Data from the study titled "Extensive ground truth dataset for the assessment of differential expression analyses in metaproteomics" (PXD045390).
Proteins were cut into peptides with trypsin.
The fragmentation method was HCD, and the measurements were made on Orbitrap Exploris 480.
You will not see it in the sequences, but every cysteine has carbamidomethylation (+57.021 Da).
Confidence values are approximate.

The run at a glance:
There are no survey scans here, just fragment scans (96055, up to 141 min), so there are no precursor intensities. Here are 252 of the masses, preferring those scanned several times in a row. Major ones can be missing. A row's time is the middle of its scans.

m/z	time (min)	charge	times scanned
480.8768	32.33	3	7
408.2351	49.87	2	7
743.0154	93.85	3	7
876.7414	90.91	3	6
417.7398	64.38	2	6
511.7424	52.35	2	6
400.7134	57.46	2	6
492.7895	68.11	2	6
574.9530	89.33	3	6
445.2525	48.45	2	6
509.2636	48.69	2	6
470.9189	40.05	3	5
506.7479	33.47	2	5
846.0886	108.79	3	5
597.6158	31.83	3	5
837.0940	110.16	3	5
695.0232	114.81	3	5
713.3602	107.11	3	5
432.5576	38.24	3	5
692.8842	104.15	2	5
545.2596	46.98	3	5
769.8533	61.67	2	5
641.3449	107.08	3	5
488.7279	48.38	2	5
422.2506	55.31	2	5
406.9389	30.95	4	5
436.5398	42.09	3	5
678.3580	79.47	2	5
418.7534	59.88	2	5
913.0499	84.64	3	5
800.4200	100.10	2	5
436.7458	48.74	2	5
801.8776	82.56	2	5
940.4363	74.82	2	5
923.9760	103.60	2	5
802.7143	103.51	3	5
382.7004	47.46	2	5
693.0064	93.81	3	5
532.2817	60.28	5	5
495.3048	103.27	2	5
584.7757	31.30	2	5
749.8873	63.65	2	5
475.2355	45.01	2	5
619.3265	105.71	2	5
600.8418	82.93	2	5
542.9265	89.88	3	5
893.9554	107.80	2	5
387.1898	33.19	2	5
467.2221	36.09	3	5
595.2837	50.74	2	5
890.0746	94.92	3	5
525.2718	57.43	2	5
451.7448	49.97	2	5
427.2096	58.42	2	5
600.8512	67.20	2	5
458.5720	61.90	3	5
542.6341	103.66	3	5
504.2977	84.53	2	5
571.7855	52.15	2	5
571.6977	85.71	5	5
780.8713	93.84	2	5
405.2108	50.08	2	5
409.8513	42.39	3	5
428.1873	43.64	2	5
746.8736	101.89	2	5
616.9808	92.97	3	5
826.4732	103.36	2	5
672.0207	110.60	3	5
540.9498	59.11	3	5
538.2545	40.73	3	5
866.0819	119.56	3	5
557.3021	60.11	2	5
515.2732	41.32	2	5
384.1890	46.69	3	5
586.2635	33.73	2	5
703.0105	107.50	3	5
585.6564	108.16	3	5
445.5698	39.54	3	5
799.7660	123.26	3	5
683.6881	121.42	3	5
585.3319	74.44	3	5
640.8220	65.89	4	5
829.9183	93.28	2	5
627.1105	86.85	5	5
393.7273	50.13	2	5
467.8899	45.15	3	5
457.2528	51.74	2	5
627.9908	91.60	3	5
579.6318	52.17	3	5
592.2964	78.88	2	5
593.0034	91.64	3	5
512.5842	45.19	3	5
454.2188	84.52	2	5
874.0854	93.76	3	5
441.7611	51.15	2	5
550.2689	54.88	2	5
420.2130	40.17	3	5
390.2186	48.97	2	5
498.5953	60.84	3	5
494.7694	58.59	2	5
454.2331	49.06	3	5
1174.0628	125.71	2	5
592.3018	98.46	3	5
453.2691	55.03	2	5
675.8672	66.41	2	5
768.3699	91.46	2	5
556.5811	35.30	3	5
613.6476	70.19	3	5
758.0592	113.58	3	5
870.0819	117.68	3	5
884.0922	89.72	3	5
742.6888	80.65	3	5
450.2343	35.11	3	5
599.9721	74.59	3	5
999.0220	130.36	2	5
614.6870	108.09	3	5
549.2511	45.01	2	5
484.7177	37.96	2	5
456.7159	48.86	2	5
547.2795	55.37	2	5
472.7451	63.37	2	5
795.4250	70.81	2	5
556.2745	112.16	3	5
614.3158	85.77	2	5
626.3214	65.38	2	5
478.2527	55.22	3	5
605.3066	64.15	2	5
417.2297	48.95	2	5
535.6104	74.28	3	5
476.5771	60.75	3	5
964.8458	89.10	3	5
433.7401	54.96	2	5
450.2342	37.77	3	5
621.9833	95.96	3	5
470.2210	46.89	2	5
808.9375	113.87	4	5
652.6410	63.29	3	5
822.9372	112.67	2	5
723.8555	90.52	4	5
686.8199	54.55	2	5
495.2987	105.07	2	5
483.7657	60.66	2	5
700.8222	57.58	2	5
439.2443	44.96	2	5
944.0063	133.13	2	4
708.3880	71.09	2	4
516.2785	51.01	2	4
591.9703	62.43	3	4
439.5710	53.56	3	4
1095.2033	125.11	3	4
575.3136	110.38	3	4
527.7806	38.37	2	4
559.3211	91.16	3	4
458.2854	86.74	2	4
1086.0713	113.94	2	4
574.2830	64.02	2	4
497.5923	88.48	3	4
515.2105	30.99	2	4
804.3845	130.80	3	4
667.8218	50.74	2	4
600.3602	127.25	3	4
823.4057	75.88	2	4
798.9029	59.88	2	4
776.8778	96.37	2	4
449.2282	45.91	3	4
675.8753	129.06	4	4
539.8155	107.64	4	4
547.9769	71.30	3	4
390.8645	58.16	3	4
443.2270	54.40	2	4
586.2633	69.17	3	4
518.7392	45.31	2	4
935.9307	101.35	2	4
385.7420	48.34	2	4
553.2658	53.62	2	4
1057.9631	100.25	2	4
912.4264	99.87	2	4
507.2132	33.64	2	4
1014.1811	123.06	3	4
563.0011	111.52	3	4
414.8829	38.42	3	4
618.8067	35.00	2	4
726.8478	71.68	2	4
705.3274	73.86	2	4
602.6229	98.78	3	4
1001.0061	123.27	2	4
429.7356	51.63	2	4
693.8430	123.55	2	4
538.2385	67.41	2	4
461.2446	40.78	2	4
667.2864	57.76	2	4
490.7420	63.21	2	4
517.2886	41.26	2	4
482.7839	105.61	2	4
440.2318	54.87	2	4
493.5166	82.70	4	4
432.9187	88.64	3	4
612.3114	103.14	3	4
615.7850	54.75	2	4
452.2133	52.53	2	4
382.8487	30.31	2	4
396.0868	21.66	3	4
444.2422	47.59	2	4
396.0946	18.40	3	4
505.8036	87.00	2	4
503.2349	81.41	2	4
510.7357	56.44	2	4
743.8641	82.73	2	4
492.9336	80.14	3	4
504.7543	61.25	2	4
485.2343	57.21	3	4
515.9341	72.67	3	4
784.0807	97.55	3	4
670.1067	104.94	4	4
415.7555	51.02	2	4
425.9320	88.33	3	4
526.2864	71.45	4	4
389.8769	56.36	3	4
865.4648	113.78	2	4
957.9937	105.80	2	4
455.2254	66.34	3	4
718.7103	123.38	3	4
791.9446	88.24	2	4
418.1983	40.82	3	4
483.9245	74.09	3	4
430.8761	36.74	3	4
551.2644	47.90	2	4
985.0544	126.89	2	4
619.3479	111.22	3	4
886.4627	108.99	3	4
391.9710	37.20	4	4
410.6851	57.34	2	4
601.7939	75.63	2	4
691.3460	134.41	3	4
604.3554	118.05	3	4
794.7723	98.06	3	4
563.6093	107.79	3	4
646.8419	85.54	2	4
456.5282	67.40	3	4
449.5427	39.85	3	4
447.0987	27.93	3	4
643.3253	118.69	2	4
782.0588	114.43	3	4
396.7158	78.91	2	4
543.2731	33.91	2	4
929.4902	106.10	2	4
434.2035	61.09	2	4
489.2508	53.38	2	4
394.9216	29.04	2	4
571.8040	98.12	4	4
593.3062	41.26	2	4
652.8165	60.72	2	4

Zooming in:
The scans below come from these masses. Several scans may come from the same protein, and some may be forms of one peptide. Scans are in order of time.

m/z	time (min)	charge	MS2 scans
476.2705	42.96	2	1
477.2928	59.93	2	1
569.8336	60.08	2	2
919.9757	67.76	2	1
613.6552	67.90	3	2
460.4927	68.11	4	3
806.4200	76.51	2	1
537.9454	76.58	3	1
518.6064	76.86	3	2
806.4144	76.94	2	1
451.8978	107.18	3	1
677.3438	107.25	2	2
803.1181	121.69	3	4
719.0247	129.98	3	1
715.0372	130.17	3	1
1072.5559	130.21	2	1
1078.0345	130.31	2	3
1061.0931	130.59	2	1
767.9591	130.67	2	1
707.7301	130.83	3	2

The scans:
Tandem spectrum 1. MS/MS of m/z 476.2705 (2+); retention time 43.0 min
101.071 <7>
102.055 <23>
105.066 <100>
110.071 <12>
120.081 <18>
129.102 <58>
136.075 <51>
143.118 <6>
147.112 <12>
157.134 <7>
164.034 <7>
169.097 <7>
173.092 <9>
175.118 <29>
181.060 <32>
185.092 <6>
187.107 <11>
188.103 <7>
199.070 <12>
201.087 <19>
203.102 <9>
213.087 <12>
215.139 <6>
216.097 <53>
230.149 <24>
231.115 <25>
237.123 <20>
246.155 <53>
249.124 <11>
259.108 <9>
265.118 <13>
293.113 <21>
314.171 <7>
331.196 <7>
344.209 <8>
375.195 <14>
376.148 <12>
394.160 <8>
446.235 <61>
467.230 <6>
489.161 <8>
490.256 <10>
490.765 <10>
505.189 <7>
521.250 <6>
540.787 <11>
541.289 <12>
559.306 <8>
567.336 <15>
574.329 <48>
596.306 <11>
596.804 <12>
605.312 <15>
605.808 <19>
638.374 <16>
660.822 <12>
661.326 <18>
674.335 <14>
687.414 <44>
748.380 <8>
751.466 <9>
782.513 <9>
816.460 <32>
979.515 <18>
Plausible peptides:
1) AELAALHAR | possible
2) AEIAHLAAR | unlikely
Different peptides fit this precursor.
From: ATP-binding component of ABC transporter (RL2348, Q1MGT0, Rhizobium johnstonii), if the peptide is right
Peak labels (first sequence): imm E = 102.055 | imm H = 110.071 | a(2) = 173.092 | y(1) = 175.118 | b(2) = 201.087 | y(2) = 246.155 | b(3) = 314.171 | y(5) = 567.336 | y(6) = 638.374
Likely also present: SQETYELKAEAR/3 at m/z 475.57, with b(2) = 216.097 | y(3) = 375.195 | y(4) = 446.235 | y(5) = 574.329 | y(6) = 687.414 | y(7) = 816.460 | y(8) = 979.515

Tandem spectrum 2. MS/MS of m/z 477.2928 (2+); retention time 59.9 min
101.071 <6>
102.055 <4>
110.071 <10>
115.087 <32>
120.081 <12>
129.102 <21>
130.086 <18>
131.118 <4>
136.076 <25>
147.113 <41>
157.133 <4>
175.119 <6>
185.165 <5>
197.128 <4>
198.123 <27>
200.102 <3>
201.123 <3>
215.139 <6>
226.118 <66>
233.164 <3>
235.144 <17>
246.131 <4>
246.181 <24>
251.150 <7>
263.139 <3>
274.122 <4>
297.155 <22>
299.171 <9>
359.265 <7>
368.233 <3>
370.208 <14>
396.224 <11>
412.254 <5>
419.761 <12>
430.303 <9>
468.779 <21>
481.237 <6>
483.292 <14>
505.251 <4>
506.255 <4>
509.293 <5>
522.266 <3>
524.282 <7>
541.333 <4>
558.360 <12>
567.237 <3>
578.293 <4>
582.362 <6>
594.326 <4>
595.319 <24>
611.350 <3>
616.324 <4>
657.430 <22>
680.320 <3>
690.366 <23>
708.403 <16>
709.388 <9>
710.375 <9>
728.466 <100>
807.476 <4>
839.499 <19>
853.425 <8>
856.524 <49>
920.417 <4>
Plausible peptides:
1) PQAVQALVK | confident
From: Aspartyl/glutamyl-tRNA(Asn/Gln) amidotransferase subunit B (gatB, Q1MHI9, Rhizobium johnstonii)
Peak labels: imm Q = 101.071 | y(1)-H2O = 129.102 | y(1)-NH3 = 130.086 | y(1) = 147.113 | a(2) = 198.123 | QA internal = 200.102 | b(2) = 226.118 | y(2) = 246.181 | b(3) = 297.155 | QAV internal = 299.171 | y(3) = 359.265 | AVQA internal = 370.208 | b(4) = 396.224 | VQAL internal = 412.254 | y(4) = 430.303 | prec-NH3++ = 468.779 | b(5) = 524.282 | y(5)-NH3 = 541.333 | y(5) = 558.360 | b(6)-NH3 = 578.293 | b(6) = 595.319 | y(6) = 657.430 | b(7) = 708.403 | y(7) = 728.466 | b(8) = 807.476 | y(8)-NH3 = 839.499 | y(8) = 856.524

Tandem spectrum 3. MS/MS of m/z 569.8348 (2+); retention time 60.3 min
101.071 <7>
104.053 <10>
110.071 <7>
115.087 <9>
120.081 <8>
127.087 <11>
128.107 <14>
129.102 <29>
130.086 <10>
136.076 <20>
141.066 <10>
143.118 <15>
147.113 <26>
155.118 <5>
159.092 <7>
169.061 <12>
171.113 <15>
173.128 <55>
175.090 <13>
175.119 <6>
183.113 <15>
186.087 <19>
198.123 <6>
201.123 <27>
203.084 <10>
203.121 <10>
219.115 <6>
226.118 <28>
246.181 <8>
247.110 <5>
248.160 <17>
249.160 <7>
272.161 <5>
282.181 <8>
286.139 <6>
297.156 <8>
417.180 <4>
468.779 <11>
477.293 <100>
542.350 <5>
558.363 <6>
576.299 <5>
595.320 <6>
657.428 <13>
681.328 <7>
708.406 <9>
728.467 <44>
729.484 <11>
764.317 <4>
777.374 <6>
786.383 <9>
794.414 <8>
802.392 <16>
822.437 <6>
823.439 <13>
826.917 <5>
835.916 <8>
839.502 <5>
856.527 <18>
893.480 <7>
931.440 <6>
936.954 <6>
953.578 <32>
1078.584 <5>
Compared with scan 2, this peptide measures about 185.08 Da heavier. Recurring here: scan 2's y(1), y(2), y(5), y(6), y(7) and y(8). Moved by the same mass: scan 2's b(7) to 893.480 (b(9) here).
Plausible peptides:
1) ANPQAVQALVK | confident
From: Aspartyl/glutamyl-tRNA(Asn/Gln) amidotransferase subunit B (gatB, Q1MHI9, Rhizobium johnstonii)
Peak labels: imm Q = 101.071 | y(1)-H2O = 129.102 | y(1)-NH3 = 130.086 | y(1) = 147.113 | b(2)-NH3 = 169.061 | b(2) = 186.087 | y(2) = 246.181 | PQA internal = 297.156 | y(9)-NH3++ = 468.779 | y(9)++ = 477.293 | y(5) = 558.363 | PQAVQA internal = 595.320 | y(6) = 657.428 | y(7) = 728.467 | y(8)-NH3 = 839.502 | y(8) = 856.527 | b(9) = 893.480 | y(9) = 953.578

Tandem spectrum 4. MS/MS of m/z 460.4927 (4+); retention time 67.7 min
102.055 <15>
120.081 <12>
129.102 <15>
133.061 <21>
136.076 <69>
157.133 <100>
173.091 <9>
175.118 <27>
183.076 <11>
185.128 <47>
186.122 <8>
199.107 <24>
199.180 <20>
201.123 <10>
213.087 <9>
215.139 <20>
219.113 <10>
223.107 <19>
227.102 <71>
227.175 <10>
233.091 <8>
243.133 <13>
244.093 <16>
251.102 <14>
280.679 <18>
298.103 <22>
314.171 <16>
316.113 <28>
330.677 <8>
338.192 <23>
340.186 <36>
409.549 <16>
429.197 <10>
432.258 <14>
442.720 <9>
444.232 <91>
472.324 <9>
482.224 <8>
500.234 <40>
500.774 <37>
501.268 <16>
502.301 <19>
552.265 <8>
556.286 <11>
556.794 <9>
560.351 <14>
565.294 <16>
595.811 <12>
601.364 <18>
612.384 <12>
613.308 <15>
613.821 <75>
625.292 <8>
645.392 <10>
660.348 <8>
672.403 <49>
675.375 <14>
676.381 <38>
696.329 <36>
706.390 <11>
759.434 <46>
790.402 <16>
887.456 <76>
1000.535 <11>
Plausible peptides:
1) ALEADLPELPDDKKER | confident
From: Aspartyl/glutamyl-tRNA(Asn/Gln) amidotransferase subunit B (gatB, Q1MHI9, Rhizobium johnstonii)
Peak labels: imm E = 102.055 | a(2) = 157.133 | y(1) = 175.118 | b(2) = 185.128 | PE-CO internal = 199.107 | PD internal = 213.087 | LE-CO internal = 215.139 | PE internal = 227.102 | LE internal = 243.133 | y(4)++ = 280.679 | EAD-H2O internal = 298.103 | b(3) = 314.171 | EAD internal = 316.113 | y(5)++ = 338.192 | LPE internal = 340.186 | y(10)+++ = 409.549 | LEAD internal = 429.197 | y(3) = 432.258 | y(7)++ = 444.232 | b(5)-H2O = 482.224 | b(5) = 500.234 | y(8)++ = 500.774 | DKKE internal = 501.268 | PELPD internal = 552.265 | y(9)-H2O++ = 556.286 | y(4) = 560.351 | y(9)++ = 565.294 | y(10)++ = 613.821 | y(5) = 675.375 | y(6) = 790.402 | y(7) = 887.456 | y(8) = 1000.535

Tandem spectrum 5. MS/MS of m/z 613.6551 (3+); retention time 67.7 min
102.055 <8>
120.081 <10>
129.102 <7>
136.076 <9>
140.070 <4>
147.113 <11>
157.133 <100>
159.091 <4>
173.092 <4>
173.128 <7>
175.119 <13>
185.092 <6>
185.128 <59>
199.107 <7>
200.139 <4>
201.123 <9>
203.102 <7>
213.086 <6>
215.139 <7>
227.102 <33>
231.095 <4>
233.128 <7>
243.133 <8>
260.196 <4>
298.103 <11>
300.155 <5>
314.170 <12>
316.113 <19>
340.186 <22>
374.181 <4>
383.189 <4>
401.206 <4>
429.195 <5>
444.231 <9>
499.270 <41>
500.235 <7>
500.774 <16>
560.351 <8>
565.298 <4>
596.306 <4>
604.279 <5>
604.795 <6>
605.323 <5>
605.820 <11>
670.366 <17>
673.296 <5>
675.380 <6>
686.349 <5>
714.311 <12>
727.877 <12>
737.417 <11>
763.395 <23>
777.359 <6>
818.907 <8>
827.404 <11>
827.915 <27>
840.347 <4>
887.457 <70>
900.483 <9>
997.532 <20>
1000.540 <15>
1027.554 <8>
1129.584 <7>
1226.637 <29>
The same neutral mass as scan 4, at another charge and at about the same time. The peaks in common include that scan's y(1), y(4), y(5), y(7), y(7)++, y(8), y(8)++ and y(9)++.
Plausible peptides:
1) ALEADLPELPDDKKER | confident
From: Aspartyl/glutamyl-tRNA(Asn/Gln) amidotransferase subunit B (gatB, Q1MHI9, Rhizobium johnstonii)
Peak labels: imm E = 102.055 | a(2) = 157.133 | y(1) = 175.119 | PD-CO internal = 185.092 | b(2) = 185.128 | PE-CO internal = 199.107 | PD internal = 213.086 | LE-CO internal = 215.139 | PE internal = 227.102 | LE internal = 243.133 | EAD-H2O internal = 298.103 | ADL internal = 300.155 | b(3) = 314.170 | EAD internal = 316.113 | LPE internal = 340.186 | LEAD internal = 429.195 | y(7)++ = 444.231 | b(5) = 500.235 | y(8)++ = 500.774 | y(4) = 560.351 | y(9)++ = 565.298 | y(11)++ = 670.366 | y(5) = 675.380 | y(12)++ = 727.877 | y(13)++ = 763.395 | y(14)-H2O++ = 818.907 | y(14)++ = 827.915 | y(7) = 887.457 | y(8) = 1000.540 | y(9) = 1129.584 | y(10) = 1226.637

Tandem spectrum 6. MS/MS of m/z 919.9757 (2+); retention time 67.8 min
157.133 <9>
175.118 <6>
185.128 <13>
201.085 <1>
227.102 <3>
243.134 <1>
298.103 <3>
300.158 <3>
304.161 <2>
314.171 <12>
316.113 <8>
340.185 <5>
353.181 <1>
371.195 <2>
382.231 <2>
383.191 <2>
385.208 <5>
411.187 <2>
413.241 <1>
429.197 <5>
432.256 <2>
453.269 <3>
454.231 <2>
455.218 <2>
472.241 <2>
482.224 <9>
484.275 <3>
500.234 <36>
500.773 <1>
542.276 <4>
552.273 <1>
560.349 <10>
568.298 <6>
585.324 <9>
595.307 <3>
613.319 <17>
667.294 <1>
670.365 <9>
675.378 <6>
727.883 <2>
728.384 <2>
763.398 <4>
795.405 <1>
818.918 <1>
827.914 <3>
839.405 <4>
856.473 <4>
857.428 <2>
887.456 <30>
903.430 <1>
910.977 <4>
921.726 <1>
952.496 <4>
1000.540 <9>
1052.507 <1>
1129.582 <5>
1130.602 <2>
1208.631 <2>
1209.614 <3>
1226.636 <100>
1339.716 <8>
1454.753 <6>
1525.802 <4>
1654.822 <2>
Same neutral mass as scan 4, at another charge and at about the same time. Shared peaks include scan 4's b(5), y(1), y(3), y(4), y(5), y(7), y(8) and y(8)++.
Plausible peptides:
1) ALEADLPELPDDKKER | confident
From: Aspartyl/glutamyl-tRNA(Asn/Gln) amidotransferase subunit B (gatB, Q1MHI9, Rhizobium johnstonii)
Peak labels: a(2) = 157.133 | y(1) = 175.118 | b(2) = 185.128 | EA internal = 201.085 | PE internal = 227.102 | LE internal = 243.134 | EAD-H2O internal = 298.103 | y(2) = 304.161 | b(3) = 314.171 | EAD internal = 316.113 | LPE internal = 340.185 | b(4) = 385.208 | LEAD internal = 429.197 | y(3) = 432.256 | LPEL internal = 453.269 | a(5) = 472.241 | b(5)-H2O = 482.224 | b(5) = 500.234 | y(8)++ = 500.773 | y(4) = 560.349 | a(6) = 585.324 | b(6)-H2O = 595.307 | b(6) = 613.319 | PELPDD internal = 667.294 | y(11)++ = 670.365 | y(5) = 675.378 | y(12)++ = 727.883 | y(12)++ isotope = 728.384 | y(13)++ = 763.398 | y(14)-H2O++ = 818.918 | y(14)++ = 827.914 | b(8) = 839.405 | y(7) = 887.456 | prec-H2O++ = 910.977 | b(9) = 952.496 | y(8) = 1000.540 | y(9) = 1129.582 | y(10)-H2O = 1208.631 | y(10)-NH3 = 1209.614 | y(10) = 1226.636 | y(11) = 1339.716 | y(12) = 1454.753 | y(14) = 1654.822

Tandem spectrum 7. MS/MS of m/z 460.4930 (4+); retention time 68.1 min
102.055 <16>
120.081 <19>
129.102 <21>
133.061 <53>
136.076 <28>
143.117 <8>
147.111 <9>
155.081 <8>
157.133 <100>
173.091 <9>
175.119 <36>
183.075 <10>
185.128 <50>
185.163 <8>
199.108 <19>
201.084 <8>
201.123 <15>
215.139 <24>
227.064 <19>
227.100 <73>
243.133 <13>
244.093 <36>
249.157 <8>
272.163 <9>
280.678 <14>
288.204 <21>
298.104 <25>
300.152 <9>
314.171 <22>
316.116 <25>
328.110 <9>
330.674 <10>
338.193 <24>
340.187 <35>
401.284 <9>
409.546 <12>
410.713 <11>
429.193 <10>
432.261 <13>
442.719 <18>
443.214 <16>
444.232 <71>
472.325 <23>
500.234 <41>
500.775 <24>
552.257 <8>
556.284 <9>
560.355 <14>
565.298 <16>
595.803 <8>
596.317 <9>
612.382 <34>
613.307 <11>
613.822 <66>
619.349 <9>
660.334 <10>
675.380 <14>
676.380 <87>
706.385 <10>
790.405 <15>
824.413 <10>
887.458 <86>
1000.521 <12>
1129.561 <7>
Same neutral mass as scan 5, at another charge and at about the same time. Shared peaks include that scan's b(5), y(1), y(4), y(5), y(7), y(7)++, y(8)++ and y(9)++.
Plausible peptides:
1) ALEADLPELPDDKKER | confident
From: Aspartyl/glutamyl-tRNA(Asn/Gln) amidotransferase subunit B (gatB, Q1MHI9, Rhizobium johnstonii)
Peak labels: imm E = 102.055 | a(2) = 157.133 | y(1) = 175.119 | b(2) = 185.128 | PE-CO internal = 199.108 | LE-CO internal = 215.139 | PE internal = 227.100 | LE internal = 243.133 | y(4)-NH3++ = 272.163 | y(4)++ = 280.678 | EAD-H2O internal = 298.104 | b(3) = 314.171 | EAD internal = 316.116 | y(5)++ = 338.193 | LPE internal = 340.187 | y(10)+++ = 409.546 | y(3) = 432.261 | y(7)++ = 444.232 | b(5) = 500.234 | y(8)++ = 500.775 | y(9)-H2O++ = 556.284 | y(4) = 560.355 | y(9)++ = 565.298 | y(10)++ = 613.822 | y(5) = 675.380 | y(6) = 790.405 | b(15)-NH3++ = 824.413 | y(7) = 887.458

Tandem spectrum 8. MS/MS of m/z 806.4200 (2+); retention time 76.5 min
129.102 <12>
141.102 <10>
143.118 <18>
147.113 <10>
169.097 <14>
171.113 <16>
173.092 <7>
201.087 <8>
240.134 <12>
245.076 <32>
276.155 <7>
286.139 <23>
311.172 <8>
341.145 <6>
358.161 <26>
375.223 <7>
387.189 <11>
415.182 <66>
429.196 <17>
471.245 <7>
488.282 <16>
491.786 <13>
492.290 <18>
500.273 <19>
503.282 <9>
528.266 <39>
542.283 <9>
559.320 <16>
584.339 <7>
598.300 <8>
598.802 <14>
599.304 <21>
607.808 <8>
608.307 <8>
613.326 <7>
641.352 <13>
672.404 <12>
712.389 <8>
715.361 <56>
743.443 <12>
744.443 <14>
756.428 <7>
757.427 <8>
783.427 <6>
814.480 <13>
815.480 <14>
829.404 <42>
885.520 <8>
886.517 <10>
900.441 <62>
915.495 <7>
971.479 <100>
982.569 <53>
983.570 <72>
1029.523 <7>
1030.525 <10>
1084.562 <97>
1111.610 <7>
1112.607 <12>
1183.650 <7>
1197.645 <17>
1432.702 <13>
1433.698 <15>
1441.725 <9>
Plausible peptides:
1) AVDEIIAANPDQVEK | probable
From: Aspartyl/glutamyl-tRNA(Asn/Gln) amidotransferase subunit B (gatB, Q1MHI9, Rhizobium johnstonii)
Peak labels: y(1)-H2O = 129.102 | a(2) = 143.118 | y(1) = 147.113 | b(2) = 171.113 | DE internal = 245.076 | y(2) = 276.155 | b(3) = 286.139 | PDQ internal = 341.145 | DEI internal = 358.161 | y(3) = 375.223 | a(4) = 387.189 | b(4) = 415.182 | DEII internal = 471.245 | a(5) = 500.273 | y(4) = 503.282 | b(5) = 528.266 | b(6) = 641.352 | b(7) = 712.389 | y(6) = 715.361 | b(8) = 783.427 | y(7) = 829.404 | y(8) = 900.441 | y(9) = 971.479 | y(10) = 1084.562 | y(11) = 1197.645 | y(13) = 1441.725
Likely also present: KAAALETASADTTAEPAAALAGAGGVK/3 at m/z 805.09, with y(6) = 488.282 | y(7) = 559.320 | b(6) = 584.339 | y(8) = 672.404 | y(9) = 743.443 | b(8) = 756.428 | y(10) = 814.480 | y(11) = 885.520 | y(12) = 982.569 | b(11) = 1029.523 | y(13) = 1111.610

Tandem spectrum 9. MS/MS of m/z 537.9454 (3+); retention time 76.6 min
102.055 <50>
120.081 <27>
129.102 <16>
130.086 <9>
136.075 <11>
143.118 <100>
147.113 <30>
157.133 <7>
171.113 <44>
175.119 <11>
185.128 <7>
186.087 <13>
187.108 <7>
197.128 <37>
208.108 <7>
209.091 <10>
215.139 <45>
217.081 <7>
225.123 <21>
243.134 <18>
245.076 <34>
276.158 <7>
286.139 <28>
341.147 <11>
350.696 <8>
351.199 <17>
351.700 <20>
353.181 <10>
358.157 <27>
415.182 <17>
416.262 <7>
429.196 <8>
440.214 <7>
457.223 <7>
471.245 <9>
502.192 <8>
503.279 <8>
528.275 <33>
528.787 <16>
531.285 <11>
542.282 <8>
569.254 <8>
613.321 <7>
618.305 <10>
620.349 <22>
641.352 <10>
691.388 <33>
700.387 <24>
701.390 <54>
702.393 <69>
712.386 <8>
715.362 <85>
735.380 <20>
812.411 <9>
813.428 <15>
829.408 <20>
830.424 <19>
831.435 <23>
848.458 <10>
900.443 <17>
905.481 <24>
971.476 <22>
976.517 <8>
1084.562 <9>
The same neutral mass as scan 8, in a different charge state and at about the same time. Shared peaks include that scan's y(1), y(2), y(4), y(6), y(7), y(8), y(9) and y(10).
Plausible peptides:
1) AVDEIIAANPDQVEK | confident
From: Aspartyl/glutamyl-tRNA(Asn/Gln) amidotransferase subunit B (gatB, Q1MHI9, Rhizobium johnstonii)
Peak labels: imm E = 102.055 | y(1)-H2O = 129.102 | y(1)-NH3 = 130.086 | a(2) = 143.118 | y(1) = 147.113 | b(2) = 171.113 | y(2) = 276.158 | b(3) = 286.139 | PDQ internal = 341.147 | b(4) = 415.182 | PDQV internal = 440.214 | DEII internal = 471.245 | y(4) = 503.279 | PDQVE internal = 569.254 | y(5) = 618.305 | b(6) = 641.352 | b(7) = 712.386 | y(6) = 715.362 | y(7) = 829.408 | y(8) = 900.443 | y(9) = 971.476 | b(10)-H2O = 976.517 | y(10) = 1084.562

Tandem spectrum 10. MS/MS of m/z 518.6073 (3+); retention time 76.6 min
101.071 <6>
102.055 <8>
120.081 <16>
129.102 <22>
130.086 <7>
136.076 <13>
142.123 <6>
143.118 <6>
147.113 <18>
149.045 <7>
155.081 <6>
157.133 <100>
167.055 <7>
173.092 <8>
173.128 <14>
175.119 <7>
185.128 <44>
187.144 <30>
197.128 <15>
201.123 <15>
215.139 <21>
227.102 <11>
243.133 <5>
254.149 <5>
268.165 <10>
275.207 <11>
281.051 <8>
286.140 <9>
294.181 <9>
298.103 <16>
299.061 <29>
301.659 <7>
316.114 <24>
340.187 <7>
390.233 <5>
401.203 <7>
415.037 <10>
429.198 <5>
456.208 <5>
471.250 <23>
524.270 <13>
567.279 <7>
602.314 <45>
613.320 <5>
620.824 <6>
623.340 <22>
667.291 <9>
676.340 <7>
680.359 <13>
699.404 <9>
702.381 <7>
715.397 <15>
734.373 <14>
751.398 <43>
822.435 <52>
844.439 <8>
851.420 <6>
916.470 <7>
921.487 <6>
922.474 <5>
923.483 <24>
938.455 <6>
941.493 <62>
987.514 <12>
Relative to scan 6, the neutral mass is about 285.14 Da lighter. The peaks in common include scan 6's b(2) and b(6). Moved by the same mass: scan 6's y(4) to 275.207 (y(2) here), y(5) to 390.233 (y(3) here), y(7) to 602.314 (y(5) here), y(8) to 715.397 (y(6) here), y(9) to 844.439 (y(7) here).
Plausible peptides:
1) ALEADLPELPDDKK | confident
From: Aspartyl/glutamyl-tRNA(Asn/Gln) amidotransferase subunit B (gatB, Q1MHI9, Rhizobium johnstonii)
Peak labels: imm E = 102.055 | y(1)-H2O = 129.102 | y(1)-NH3 = 130.086 | y(1) = 147.113 | a(2) = 157.133 | b(2) = 185.128 | y(2) = 275.207 | EAD-H2O internal = 298.103 | y(5)++ = 301.659 | EAD internal = 316.114 | LPE internal = 340.187 | y(3) = 390.233 | LEAD internal = 429.198 | PDDK internal = 456.208 | y(8)++ = 471.250 | y(5) = 602.314 | b(6) = 613.320 | y(11)++ = 620.824 | PELPDD internal = 667.291 | y(12)-H2O++ = 676.340 | y(6) = 715.397 | y(7) = 844.439 | y(8)-H2O = 923.483 | y(8) = 941.493
Likely also present: DGLQVTEFK/2 at m/z 518.77, with b(3) = 286.140 | y(2) = 294.181 | y(4) = 524.270 | y(5) = 623.340 | y(6) = 751.398

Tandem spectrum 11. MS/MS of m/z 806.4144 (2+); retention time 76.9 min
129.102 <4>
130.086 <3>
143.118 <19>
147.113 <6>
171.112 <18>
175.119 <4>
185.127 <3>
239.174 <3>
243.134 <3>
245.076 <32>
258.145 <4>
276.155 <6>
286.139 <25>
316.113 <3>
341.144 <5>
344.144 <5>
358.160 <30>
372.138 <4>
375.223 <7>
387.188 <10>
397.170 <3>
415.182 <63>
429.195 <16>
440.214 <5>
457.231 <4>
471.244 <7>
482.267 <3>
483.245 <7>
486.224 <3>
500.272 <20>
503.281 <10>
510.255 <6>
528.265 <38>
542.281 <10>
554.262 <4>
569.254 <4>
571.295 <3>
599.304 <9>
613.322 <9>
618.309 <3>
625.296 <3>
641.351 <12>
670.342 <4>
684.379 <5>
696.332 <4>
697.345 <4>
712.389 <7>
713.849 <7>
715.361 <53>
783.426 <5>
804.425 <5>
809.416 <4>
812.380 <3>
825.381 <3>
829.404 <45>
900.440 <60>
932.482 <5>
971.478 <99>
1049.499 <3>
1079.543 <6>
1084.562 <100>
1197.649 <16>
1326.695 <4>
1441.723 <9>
Same neutral mass as scan 9, at another charge and at about the same time. The peaks in common include scan 9's y(2), y(4), y(5), y(6), y(7), y(8), y(9) and y(10).
Plausible peptides:
1) AVDEIIAANPDQVEK | confident
From: Aspartyl/glutamyl-tRNA(Asn/Gln) amidotransferase subunit B (gatB, Q1MHI9, Rhizobium johnstonii)
Peak labels: y(1)-H2O = 129.102 | y(1)-NH3 = 130.086 | a(2) = 143.118 | y(1) = 147.113 | b(2) = 171.112 | IA internal = 185.127 | EI internal = 243.134 | DE internal = 245.076 | a(3) = 258.145 | y(2) = 276.155 | b(3) = 286.139 | PDQ internal = 341.144 | VDE internal = 344.144 | DEI internal = 358.160 | y(3) = 375.223 | a(4) = 387.188 | b(4)-H2O = 397.170 | b(4) = 415.182 | PDQV internal = 440.214 | VDEI internal = 457.231 | DEII internal = 471.244 | a(5) = 500.272 | y(4) = 503.281 | b(5)-H2O = 510.255 | b(5) = 528.265 | PDQVE internal = 569.254 | y(5) = 618.309 | b(6) = 641.351 | y(6)-H2O = 697.345 | b(7) = 712.389 | y(6) = 715.361 | b(8) = 783.426 | y(7)-NH3 = 812.380 | y(7) = 829.404 | y(8) = 900.440 | y(9) = 971.478 | y(10) = 1084.562 | y(11) = 1197.649 | y(12) = 1326.695 | y(13) = 1441.723

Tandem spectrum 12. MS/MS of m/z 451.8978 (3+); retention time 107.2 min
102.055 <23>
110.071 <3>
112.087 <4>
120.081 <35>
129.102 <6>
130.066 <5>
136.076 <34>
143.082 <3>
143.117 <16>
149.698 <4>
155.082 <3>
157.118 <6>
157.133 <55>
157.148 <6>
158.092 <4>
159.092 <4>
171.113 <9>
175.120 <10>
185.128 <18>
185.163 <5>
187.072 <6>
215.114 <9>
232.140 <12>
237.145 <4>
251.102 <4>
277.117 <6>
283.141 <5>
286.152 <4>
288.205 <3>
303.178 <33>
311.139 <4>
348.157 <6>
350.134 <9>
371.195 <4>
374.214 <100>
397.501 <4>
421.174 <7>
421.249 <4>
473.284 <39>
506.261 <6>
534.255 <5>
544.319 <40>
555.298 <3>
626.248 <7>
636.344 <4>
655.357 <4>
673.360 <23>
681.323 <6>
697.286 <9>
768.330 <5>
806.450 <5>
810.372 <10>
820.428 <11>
Plausible peptides:
1) AIADYFEAVAAGR | confident
From: Aspartyl/glutamyl-tRNA(Asn/Gln) amidotransferase subunit B (gatB, Q1MHI9, Rhizobium johnstonii)
Peak labels: imm E = 102.055 | imm R-NH3 = 112.087 | imm F = 120.081 | imm Y = 136.076 | AA internal = 143.082 | AV-CO internal = 143.117 | a(2) = 157.133 | y(1)-NH3 = 158.092 | AV internal = 171.113 | y(1) = 175.120 | b(2) = 185.128 | AD internal = 187.072 | y(2)-NH3 = 215.114 | y(2) = 232.140 | y(5)++ = 237.145 | FE internal = 277.117 | YF-CO internal = 283.141 | y(3)-NH3 = 286.152 | y(3) = 303.178 | YF internal = 311.139 | FEA internal = 348.157 | ADY internal = 350.134 | b(4) = 371.195 | y(4) = 374.214 | y(5) = 473.284 | a(5) = 506.261 | b(5) = 534.255 | y(6) = 544.319 | y(7)-H2O = 655.357 | y(7) = 673.360 | b(6) = 681.323 | b(7) = 810.372 | y(8) = 820.428

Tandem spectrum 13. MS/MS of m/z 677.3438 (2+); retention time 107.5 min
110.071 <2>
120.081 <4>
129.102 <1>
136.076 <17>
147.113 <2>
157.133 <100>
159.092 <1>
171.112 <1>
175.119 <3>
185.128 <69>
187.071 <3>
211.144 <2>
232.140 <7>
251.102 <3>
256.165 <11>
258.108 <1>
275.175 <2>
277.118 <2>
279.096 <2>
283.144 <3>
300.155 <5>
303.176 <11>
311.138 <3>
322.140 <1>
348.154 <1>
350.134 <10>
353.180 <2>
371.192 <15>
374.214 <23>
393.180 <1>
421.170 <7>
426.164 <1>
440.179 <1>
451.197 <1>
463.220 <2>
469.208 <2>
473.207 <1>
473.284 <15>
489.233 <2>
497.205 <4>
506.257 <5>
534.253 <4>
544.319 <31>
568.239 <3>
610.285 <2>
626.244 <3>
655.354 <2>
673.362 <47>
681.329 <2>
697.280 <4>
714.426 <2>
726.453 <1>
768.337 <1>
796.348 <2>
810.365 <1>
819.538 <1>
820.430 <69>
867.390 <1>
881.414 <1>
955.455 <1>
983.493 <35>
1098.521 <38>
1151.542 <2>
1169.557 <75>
Same neutral mass as scan 12, in a different charge state and at about the same time. The peaks in common include scan 12's y(1), y(2), y(3), y(4), y(5), y(6), y(7) and y(8).
Plausible peptides:
1) AIADYFEAVAAGR | confident
From: Aspartyl/glutamyl-tRNA(Asn/Gln) amidotransferase subunit B (gatB, Q1MHI9, Rhizobium johnstonii)
Peak labels: imm F = 120.081 | imm Y = 136.076 | a(2) = 157.133 | AV internal = 171.112 | y(1) = 175.119 | b(2) = 185.128 | AD internal = 187.071 | y(2) = 232.140 | DY-CO internal = 251.102 | b(3) = 256.165 | FE internal = 277.118 | DY internal = 279.096 | YF-CO internal = 283.144 | IAD internal = 300.155 | y(3) = 303.176 | YF internal = 311.138 | FEA internal = 348.154 | ADY internal = 350.134 | b(4)-H2O = 353.180 | b(4) = 371.192 | y(4) = 374.214 | DYF internal = 426.164 | YFE internal = 440.179 | IADY internal = 463.220 | y(5) = 473.284 | ADYF internal = 497.205 | a(5) = 506.257 | b(5) = 534.253 | y(6) = 544.319 | y(7)-H2O = 655.354 | y(7) = 673.362 | b(6) = 681.329 | b(7) = 810.365 | y(8) = 820.430 | y(9) = 983.493 | y(10) = 1098.521 | y(11)-H2O = 1151.542 | y(11) = 1169.557

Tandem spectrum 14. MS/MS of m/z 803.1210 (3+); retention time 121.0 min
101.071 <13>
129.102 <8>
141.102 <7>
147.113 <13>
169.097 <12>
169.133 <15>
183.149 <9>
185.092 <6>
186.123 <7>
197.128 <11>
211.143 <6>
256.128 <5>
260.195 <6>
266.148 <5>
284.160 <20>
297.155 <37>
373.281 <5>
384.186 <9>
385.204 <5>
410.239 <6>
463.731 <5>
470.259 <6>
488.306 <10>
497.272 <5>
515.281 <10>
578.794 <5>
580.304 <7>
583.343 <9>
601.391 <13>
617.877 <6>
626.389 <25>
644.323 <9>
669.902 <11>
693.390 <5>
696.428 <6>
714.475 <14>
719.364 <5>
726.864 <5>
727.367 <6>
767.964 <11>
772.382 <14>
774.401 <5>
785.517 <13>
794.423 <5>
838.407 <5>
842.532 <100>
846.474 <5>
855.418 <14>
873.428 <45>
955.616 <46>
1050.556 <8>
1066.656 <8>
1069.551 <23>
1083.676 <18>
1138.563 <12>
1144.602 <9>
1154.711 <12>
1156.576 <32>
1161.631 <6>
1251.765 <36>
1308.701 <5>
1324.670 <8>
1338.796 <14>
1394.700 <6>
Plausible peptides:
1) TGKDIEQTPVSPAQLGAIIDLIK | confident
From: Aspartyl/glutamyl-tRNA(Asn/Gln) amidotransferase subunit B (gatB, Q1MHI9, Rhizobium johnstonii)
Peak labels: imm Q = 101.071 | y(1)-H2O = 129.102 | PA-CO internal = 141.102 | y(1) = 147.113 | PA internal = 169.097 | PV-CO internal = 169.133 | SP internal = 185.092 | GK internal = 186.123 | PV internal = 197.128 | SPA internal = 256.128 | y(2) = 260.195 | PVS-H2O internal = 266.148 | PVS internal = 284.160 | PAQ internal = 297.155 | y(3) = 373.281 | b(4)-H2O = 384.186 | PAQL internal = 410.239 | y(4) = 488.306 | b(5)-H2O = 497.272 | b(5) = 515.281 | b(11)++ = 578.794 | PVSPAQ internal = 580.304 | y(5) = 601.391 | y(12)-NH3++ = 617.877 | y(12)++ = 626.389 | b(6) = 644.323 | y(13)++ = 669.902 | y(6) = 714.475 | b(14)++ = 726.864 | b(14)++ isotope = 727.367 | y(15)++ = 767.964 | b(7) = 772.382 | b(15)-H2O++ = 774.401 | y(7) = 785.517 | y(8) = 842.532 | b(8)-H2O = 855.418 | b(8) = 873.428 | y(9) = 955.616 | y(10)-NH3 = 1066.656 | b(10) = 1069.551 | y(10) = 1083.676 | b(11)-H2O = 1138.563 | y(11) = 1154.711 | b(11) = 1156.576 | y(12) = 1251.765 | b(13) = 1324.670 | y(13) = 1338.796

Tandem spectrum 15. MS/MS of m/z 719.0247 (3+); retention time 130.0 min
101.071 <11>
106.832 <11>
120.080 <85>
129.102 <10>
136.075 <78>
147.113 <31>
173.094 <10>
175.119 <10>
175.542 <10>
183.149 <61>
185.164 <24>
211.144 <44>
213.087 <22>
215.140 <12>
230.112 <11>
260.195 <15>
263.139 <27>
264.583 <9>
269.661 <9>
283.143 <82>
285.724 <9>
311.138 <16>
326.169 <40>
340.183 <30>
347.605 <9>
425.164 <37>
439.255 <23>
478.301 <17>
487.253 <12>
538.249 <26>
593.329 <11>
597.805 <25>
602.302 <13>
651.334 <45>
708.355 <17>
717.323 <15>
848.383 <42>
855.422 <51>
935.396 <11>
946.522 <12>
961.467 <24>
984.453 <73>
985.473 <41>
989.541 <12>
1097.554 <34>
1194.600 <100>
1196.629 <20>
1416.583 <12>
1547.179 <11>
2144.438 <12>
Plausible peptides:
1) YFPDPDLLPLEFDDAFIK | confident
From: Aspartyl/glutamyl-tRNA(Asn/Gln) amidotransferase subunit B (gatB, Q1MHI9, Rhizobium johnstonii)
Peak labels: imm F = 120.080 | y(1)-H2O = 129.102 | imm Y = 136.075 | y(1) = 147.113 | LP-CO internal = 183.149 | LP internal = 211.144 | PD internal = 213.087 | y(2) = 260.195 | a(2) = 283.143 | b(2) = 311.138 | PDL internal = 326.169 | PDPD internal = 425.164 | PDLL internal = 439.255 | y(4) = 478.301 | PLEF internal = 487.253 | PDPDL internal = 538.249 | y(5) = 593.329 | y(10)++ = 597.805 | PDPDLL internal = 651.334 | y(6) = 708.355 | b(7) = 848.383 | y(7) = 855.422 | b(8) = 961.467 | y(8) = 984.453 | y(9) = 1097.554 | y(10) = 1194.600

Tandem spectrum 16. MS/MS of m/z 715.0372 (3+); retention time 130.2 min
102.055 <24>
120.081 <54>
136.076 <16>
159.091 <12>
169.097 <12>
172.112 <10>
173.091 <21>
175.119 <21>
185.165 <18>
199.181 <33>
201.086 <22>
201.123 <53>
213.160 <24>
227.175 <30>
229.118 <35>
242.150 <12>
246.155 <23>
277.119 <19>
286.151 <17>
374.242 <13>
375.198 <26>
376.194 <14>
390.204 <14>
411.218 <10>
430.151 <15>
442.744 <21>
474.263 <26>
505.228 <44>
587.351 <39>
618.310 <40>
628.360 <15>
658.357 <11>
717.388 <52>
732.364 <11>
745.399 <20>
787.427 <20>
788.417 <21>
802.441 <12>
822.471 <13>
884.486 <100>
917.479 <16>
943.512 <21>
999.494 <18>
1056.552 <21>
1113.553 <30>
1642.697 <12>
Plausible peptides:
1) DLFEIVLAEGGDPAEIVEAR | confident
From: Aspartyl/glutamyl-tRNA(Asn/Gln) amidotransferase subunit B (gatB, Q1MHI9, Rhizobium johnstonii)
Peak labels: imm E = 102.055 | imm F = 120.081 | PA internal = 169.097 | AE-CO internal = 173.091 | y(1) = 175.119 | IV-CO internal = 185.165 | AE internal = 201.086 | a(2) = 201.123 | IV internal = 213.160 | b(2) = 229.118 | y(2) = 246.155 | FE internal = 277.119 | y(3) = 375.198 | LFE internal = 390.204 | y(8)++ = 442.744 | y(4) = 474.263 | b(4) = 505.228 | y(5) = 587.351 | b(5) = 618.310 | b(6) = 717.388 | y(7) = 787.427 | y(8) = 884.486 | y(9) = 999.494 | y(11) = 1113.553

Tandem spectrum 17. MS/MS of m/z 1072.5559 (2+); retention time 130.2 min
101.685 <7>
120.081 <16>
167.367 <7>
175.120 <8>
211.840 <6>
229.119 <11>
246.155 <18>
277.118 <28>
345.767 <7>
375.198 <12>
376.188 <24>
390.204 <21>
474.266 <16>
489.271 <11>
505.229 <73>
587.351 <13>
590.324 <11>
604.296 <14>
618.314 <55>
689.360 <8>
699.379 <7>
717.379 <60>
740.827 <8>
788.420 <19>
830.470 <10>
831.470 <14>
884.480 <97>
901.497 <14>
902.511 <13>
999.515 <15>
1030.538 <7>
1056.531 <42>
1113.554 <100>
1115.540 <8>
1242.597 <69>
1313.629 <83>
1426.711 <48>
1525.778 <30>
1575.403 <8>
Plausible peptides:
1) DLFEIVLAEGGDPAEIVEAR picked at isotope +1 | confident
From: Aspartyl/glutamyl-tRNA(Asn/Gln) amidotransferase subunit B (gatB, Q1MHI9, Rhizobium johnstonii)
Peak labels: imm F = 120.081 | y(1) = 175.120 | b(2) = 229.119 | y(2) = 246.155 | FE internal = 277.118 | y(3) = 375.198 | b(3) = 376.188 | LFE internal = 390.204 | y(4) = 474.266 | FEIV internal = 489.271 | b(4) = 505.229 | y(5) = 587.351 | b(5) = 618.314 | b(6)-H2O = 699.379 | b(6) = 717.379 | b(7) = 830.470 | b(7) isotope = 831.470 | y(8) = 884.480 | b(8) = 901.497 | y(9) = 999.515 | b(9) = 1030.538 | y(10) = 1056.531 | y(11) = 1113.554 | y(12) = 1242.597 | y(13) = 1313.629 | y(14) = 1426.711 | y(15) = 1525.778

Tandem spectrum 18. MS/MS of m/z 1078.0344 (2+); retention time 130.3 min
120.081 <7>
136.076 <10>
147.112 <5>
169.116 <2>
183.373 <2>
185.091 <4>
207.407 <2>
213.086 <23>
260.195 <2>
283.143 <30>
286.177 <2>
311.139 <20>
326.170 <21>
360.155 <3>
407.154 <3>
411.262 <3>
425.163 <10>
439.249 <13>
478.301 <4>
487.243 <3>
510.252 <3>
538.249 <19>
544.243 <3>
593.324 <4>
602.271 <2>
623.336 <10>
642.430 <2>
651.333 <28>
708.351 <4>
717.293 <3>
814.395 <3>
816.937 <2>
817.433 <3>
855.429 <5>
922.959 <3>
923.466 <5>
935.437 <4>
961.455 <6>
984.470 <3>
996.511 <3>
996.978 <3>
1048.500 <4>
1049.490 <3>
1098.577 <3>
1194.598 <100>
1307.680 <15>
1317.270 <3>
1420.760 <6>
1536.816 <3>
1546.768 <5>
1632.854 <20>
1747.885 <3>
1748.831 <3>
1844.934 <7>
The same neutral mass as scan 15, at another charge and at about the same time. The peaks in common include scan 15's y(1), y(2), y(4), y(5), y(6), y(7), y(8) and y(10).
Plausible peptides:
1) YFPDPDLLPLEFDDAFIK | confident
From: Aspartyl/glutamyl-tRNA(Asn/Gln) amidotransferase subunit B (gatB, Q1MHI9, Rhizobium johnstonii)
Peak labels: imm F = 120.081 | imm Y = 136.076 | y(1) = 147.112 | PD-CO internal = 185.091 | PD internal = 213.086 | y(2) = 260.195 | a(2) = 283.143 | b(2) = 311.139 | PDL internal = 326.170 | FPD internal = 360.155 | PDPD internal = 425.163 | y(4) = 478.301 | PDPDL internal = 538.249 | y(5) = 593.324 | b(5)-H2O = 602.271 | PDPDLL internal = 651.333 | y(6) = 708.351 | b(6)-H2O = 717.293 | y(14)++ = 816.937 | y(14)++ isotope = 817.433 | y(7) = 855.429 | y(16)++ = 922.959 | y(16)++ isotope = 923.466 | b(8) = 961.455 | y(8) = 984.470 | y(17)++ = 996.511 | y(10) = 1194.598 | y(11) = 1307.680 | y(12) = 1420.760 | y(14) = 1632.854 | y(15) = 1747.885 | b(15) = 1748.831 | y(16) = 1844.934

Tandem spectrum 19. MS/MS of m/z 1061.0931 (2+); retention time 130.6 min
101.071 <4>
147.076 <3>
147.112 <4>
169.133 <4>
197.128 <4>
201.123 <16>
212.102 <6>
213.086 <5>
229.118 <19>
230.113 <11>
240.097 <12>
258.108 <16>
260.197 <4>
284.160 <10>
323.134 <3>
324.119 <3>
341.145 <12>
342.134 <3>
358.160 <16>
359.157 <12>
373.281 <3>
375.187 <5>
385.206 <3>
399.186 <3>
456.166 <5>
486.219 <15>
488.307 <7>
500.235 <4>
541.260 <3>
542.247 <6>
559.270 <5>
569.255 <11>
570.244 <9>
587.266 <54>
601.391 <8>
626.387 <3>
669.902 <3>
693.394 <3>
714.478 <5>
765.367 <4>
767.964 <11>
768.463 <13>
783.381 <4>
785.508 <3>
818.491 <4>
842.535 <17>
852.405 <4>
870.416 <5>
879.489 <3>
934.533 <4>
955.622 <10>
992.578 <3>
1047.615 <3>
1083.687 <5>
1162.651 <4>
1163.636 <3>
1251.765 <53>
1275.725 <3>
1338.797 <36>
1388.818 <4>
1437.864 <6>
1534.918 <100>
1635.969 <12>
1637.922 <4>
Relative to scan 14, this peptide measures about 286.17 Da lighter. The peaks in common include that scan's y(7), y(8), y(9), y(12), y(12)++, y(13), y(13)++ and y(15)++. Moved by the same mass: scan 14's b(5) to 229.118 (b(2) here), b(6) to 358.160 (b(3) here), b(7) to 486.219 (b(4) here), b(8) to 587.266 (b(5) here), b(10) to 783.381 (b(7) here).
Plausible peptides:
1) DIEQTPVSPAQLGAIIDLIK | confident
From: Aspartyl/glutamyl-tRNA(Asn/Gln) amidotransferase subunit B (gatB, Q1MHI9, Rhizobium johnstonii)
Peak labels: imm Q = 101.071 | y(1) = 147.112 | PV-CO internal = 169.133 | PV internal = 197.128 | a(2) = 201.123 | QT-H2O internal = 212.102 | b(2) = 229.118 | QT internal = 230.113 | EQ-H2O internal = 240.097 | EQ internal = 258.108 | y(2) = 260.197 | PVS internal = 284.160 | EQT-H2O internal = 341.145 | b(3) = 358.160 | EQT internal = 359.157 | y(3) = 373.281 | TPVS internal = 385.206 | b(4) = 486.219 | y(4) = 488.307 | a(5) = 559.270 | b(5)-H2O = 569.255 | b(5)-NH3 = 570.244 | b(5) = 587.266 | y(5) = 601.391 | y(12)++ = 626.387 | y(13)++ = 669.902 | y(6) = 714.478 | y(15)++ = 767.964 | y(15)++ isotope = 768.463 | b(7) = 783.381 | y(7) = 785.508 | y(16)++ = 818.491 | y(8) = 842.535 | b(8)-H2O = 852.405 | b(8) = 870.416 | y(9) = 955.622 | y(12) = 1251.765 | y(13) = 1338.797 | y(14) = 1437.864 | y(15) = 1534.918 | y(16) = 1635.969

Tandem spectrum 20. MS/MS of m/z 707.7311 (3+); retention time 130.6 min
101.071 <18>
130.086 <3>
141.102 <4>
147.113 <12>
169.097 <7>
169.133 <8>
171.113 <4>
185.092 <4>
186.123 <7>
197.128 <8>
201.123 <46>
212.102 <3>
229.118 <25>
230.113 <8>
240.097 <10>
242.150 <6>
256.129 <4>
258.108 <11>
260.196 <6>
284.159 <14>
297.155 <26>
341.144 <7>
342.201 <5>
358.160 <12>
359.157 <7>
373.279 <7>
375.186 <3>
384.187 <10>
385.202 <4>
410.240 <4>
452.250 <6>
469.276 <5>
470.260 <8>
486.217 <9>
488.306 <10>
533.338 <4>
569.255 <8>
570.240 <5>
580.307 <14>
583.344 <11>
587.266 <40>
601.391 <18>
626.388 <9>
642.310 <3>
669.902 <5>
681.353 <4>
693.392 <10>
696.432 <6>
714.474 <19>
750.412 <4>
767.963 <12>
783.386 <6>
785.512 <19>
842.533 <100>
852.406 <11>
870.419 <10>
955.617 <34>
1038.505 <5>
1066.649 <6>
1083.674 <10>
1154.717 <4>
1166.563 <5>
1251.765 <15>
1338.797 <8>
The same neutral mass as scan 19, at another charge and at about the same time. The peaks in common include that scan's y(7), y(8), y(9), y(12), y(12)++, y(13), y(13)++ and y(15)++.
Plausible peptides:
1) DIEQTPVSPAQLGAIIDLIK | confident
From: Aspartyl/glutamyl-tRNA(Asn/Gln) amidotransferase subunit B (gatB, Q1MHI9, Rhizobium johnstonii)
Peak labels: imm Q = 101.071 | y(1)-NH3 = 130.086 | PA-CO internal = 141.102 | y(1) = 147.113 | PA internal = 169.097 | PV-CO internal = 169.133 | LG internal = 171.113 | SP internal = 185.092 | PV internal = 197.128 | a(2) = 201.123 | QT-H2O internal = 212.102 | b(2) = 229.118 | QT internal = 230.113 | EQ-H2O internal = 240.097 | QL internal = 242.150 | SPA internal = 256.129 | EQ internal = 258.108 | y(2) = 260.196 | PVS internal = 284.159 | PAQ internal = 297.155 | EQT-H2O internal = 341.144 | IID internal = 342.201 | b(3) = 358.160 | EQT internal = 359.157 | y(3) = 373.279 | SPAQ internal = 384.187 | PAQL internal = 410.240 | PVSPA internal = 452.250 | b(4) = 486.217 | y(4) = 488.306 | y(10)-H2O++ = 533.338 | b(5)-H2O = 569.255 | b(5)-NH3 = 570.240 | PVSPAQ internal = 580.307 | b(5) = 587.266 | y(5) = 601.391 | y(12)++ = 626.388 | y(13)++ = 669.902 | y(6) = 714.474 | y(15)++ = 767.963 | b(7) = 783.386 | y(7) = 785.512 | y(8) = 842.533 | b(8)-H2O = 852.406 | b(8) = 870.419 | y(9) = 955.617 | b(10) = 1038.505 | y(10)-NH3 = 1066.649 | y(10) = 1083.674 | y(11) = 1154.717 | b(11) = 1166.563 | y(12) = 1251.765 | y(13) = 1338.797

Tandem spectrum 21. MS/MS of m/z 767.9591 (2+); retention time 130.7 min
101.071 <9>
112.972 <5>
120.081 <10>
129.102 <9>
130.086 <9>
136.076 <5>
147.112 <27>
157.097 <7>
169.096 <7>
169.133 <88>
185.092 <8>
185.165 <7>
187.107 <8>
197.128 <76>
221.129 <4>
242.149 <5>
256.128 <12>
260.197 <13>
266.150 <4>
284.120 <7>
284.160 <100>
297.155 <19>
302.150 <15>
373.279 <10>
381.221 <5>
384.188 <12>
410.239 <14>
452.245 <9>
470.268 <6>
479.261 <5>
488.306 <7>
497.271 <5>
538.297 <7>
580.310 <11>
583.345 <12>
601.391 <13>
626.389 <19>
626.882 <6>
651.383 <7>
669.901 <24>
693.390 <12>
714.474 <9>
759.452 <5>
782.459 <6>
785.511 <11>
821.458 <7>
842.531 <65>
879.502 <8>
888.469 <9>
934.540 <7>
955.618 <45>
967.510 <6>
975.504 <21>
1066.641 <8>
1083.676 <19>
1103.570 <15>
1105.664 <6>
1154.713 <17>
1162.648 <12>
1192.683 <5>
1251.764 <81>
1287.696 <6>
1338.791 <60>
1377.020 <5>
Against scan 20, this peptide measures about 586.27 Da lighter. Shared peaks include that scan's y(8), y(9), y(10), y(11), y(12), y(12)++, y(13) and y(13)++. Shifted by that mass: that scan's b(8) to 284.160 (b(3) here), b(10) to 452.245 (b(5) here), b(11) to 580.310 (b(6) here).
Plausible peptides:
1) PVSPAQLGAIIDLIK | confident
From: Aspartyl/glutamyl-tRNA(Asn/Gln) amidotransferase subunit B (gatB, Q1MHI9, Rhizobium johnstonii)
Peak labels: imm Q = 101.071 | y(1)-H2O = 129.102 | y(1)-NH3 = 130.086 | y(1) = 147.112 | SP-CO internal = 157.097 | PA internal = 169.096 | a(2) = 169.133 | SP internal = 185.092 | VS internal = 187.107 | b(2) = 197.128 | QL internal = 242.149 | SPA internal = 256.128 | y(2) = 260.197 | b(3)-H2O = 266.150 | b(3) = 284.160 | PAQ internal = 297.155 | y(3) = 373.279 | SPAQ internal = 384.188 | PAQL internal = 410.239 | b(5) = 452.245 | y(4) = 488.306 | PAQLGA internal = 538.297 | b(6) = 580.310 | y(5) = 601.391 | y(12)++ = 626.389 | y(13)++ = 669.901 | b(7) = 693.390 | y(6) = 714.474 | prec-NH3++ = 759.452 | y(7) = 785.511 | b(9) = 821.458 | y(8) = 842.531 | b(10) = 934.540 | y(9) = 955.618 | y(10)-NH3 = 1066.641 | y(10) = 1083.676 | y(11) = 1154.713 | b(12) = 1162.648 | y(12) = 1251.764 | y(13) = 1338.791

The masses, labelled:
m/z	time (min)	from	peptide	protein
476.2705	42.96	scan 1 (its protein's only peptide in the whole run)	AELAALHAR (uncertain)	ATP-binding component of ABC transporter (Q1MGT0), if the peptide is right (rests on one peptide)
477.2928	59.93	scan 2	PQAVQALVK	gatB
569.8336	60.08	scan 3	ANPQAVQALVK	gatB
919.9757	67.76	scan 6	ALEADLPELPDDKKER	gatB
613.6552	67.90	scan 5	ALEADLPELPDDKKER	gatB
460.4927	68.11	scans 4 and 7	ALEADLPELPDDKKER	gatB
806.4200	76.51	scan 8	AVDEIIAANPDQVEK	gatB
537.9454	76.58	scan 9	AVDEIIAANPDQVEK	gatB
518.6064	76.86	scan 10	ALEADLPELPDDKK	gatB
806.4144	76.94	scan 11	AVDEIIAANPDQVEK	gatB
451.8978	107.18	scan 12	AIADYFEAVAAGR	gatB
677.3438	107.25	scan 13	AIADYFEAVAAGR	gatB
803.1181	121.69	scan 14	TGKDIEQTPVSPAQLGAIIDLIK	gatB
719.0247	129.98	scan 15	YFPDPDLLPLEFDDAFIK	gatB
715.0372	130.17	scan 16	DLFEIVLAEGGDPAEIVEAR	gatB
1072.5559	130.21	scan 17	DLFEIVLAEGGDPAEIVEAR picked at isotope +1	gatB
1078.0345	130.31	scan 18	YFPDPDLLPLEFDDAFIK	gatB
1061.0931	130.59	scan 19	DIEQTPVSPAQLGAIIDLIK	gatB
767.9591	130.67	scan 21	PVSPAQLGAIIDLIK	gatB
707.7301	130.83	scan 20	DIEQTPVSPAQLGAIIDLIK	gatB

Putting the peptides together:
- Scans 2, 3, 4, 5, 6, 7, 8, 9, 10, 11, 12, 13, 14, 15, 16, 17, 18, 19, 20 and 21: 11 peptides of Aspartyl/glutamyl-tRNA(Asn/Gln) amidotransferase subunit B (gatB, Q1MHI9, Rhizobium johnstonii). These scans cover residues 295-328, 348-360, 380-402, 413-432, 446-460 and 483-493 of its 500 residues.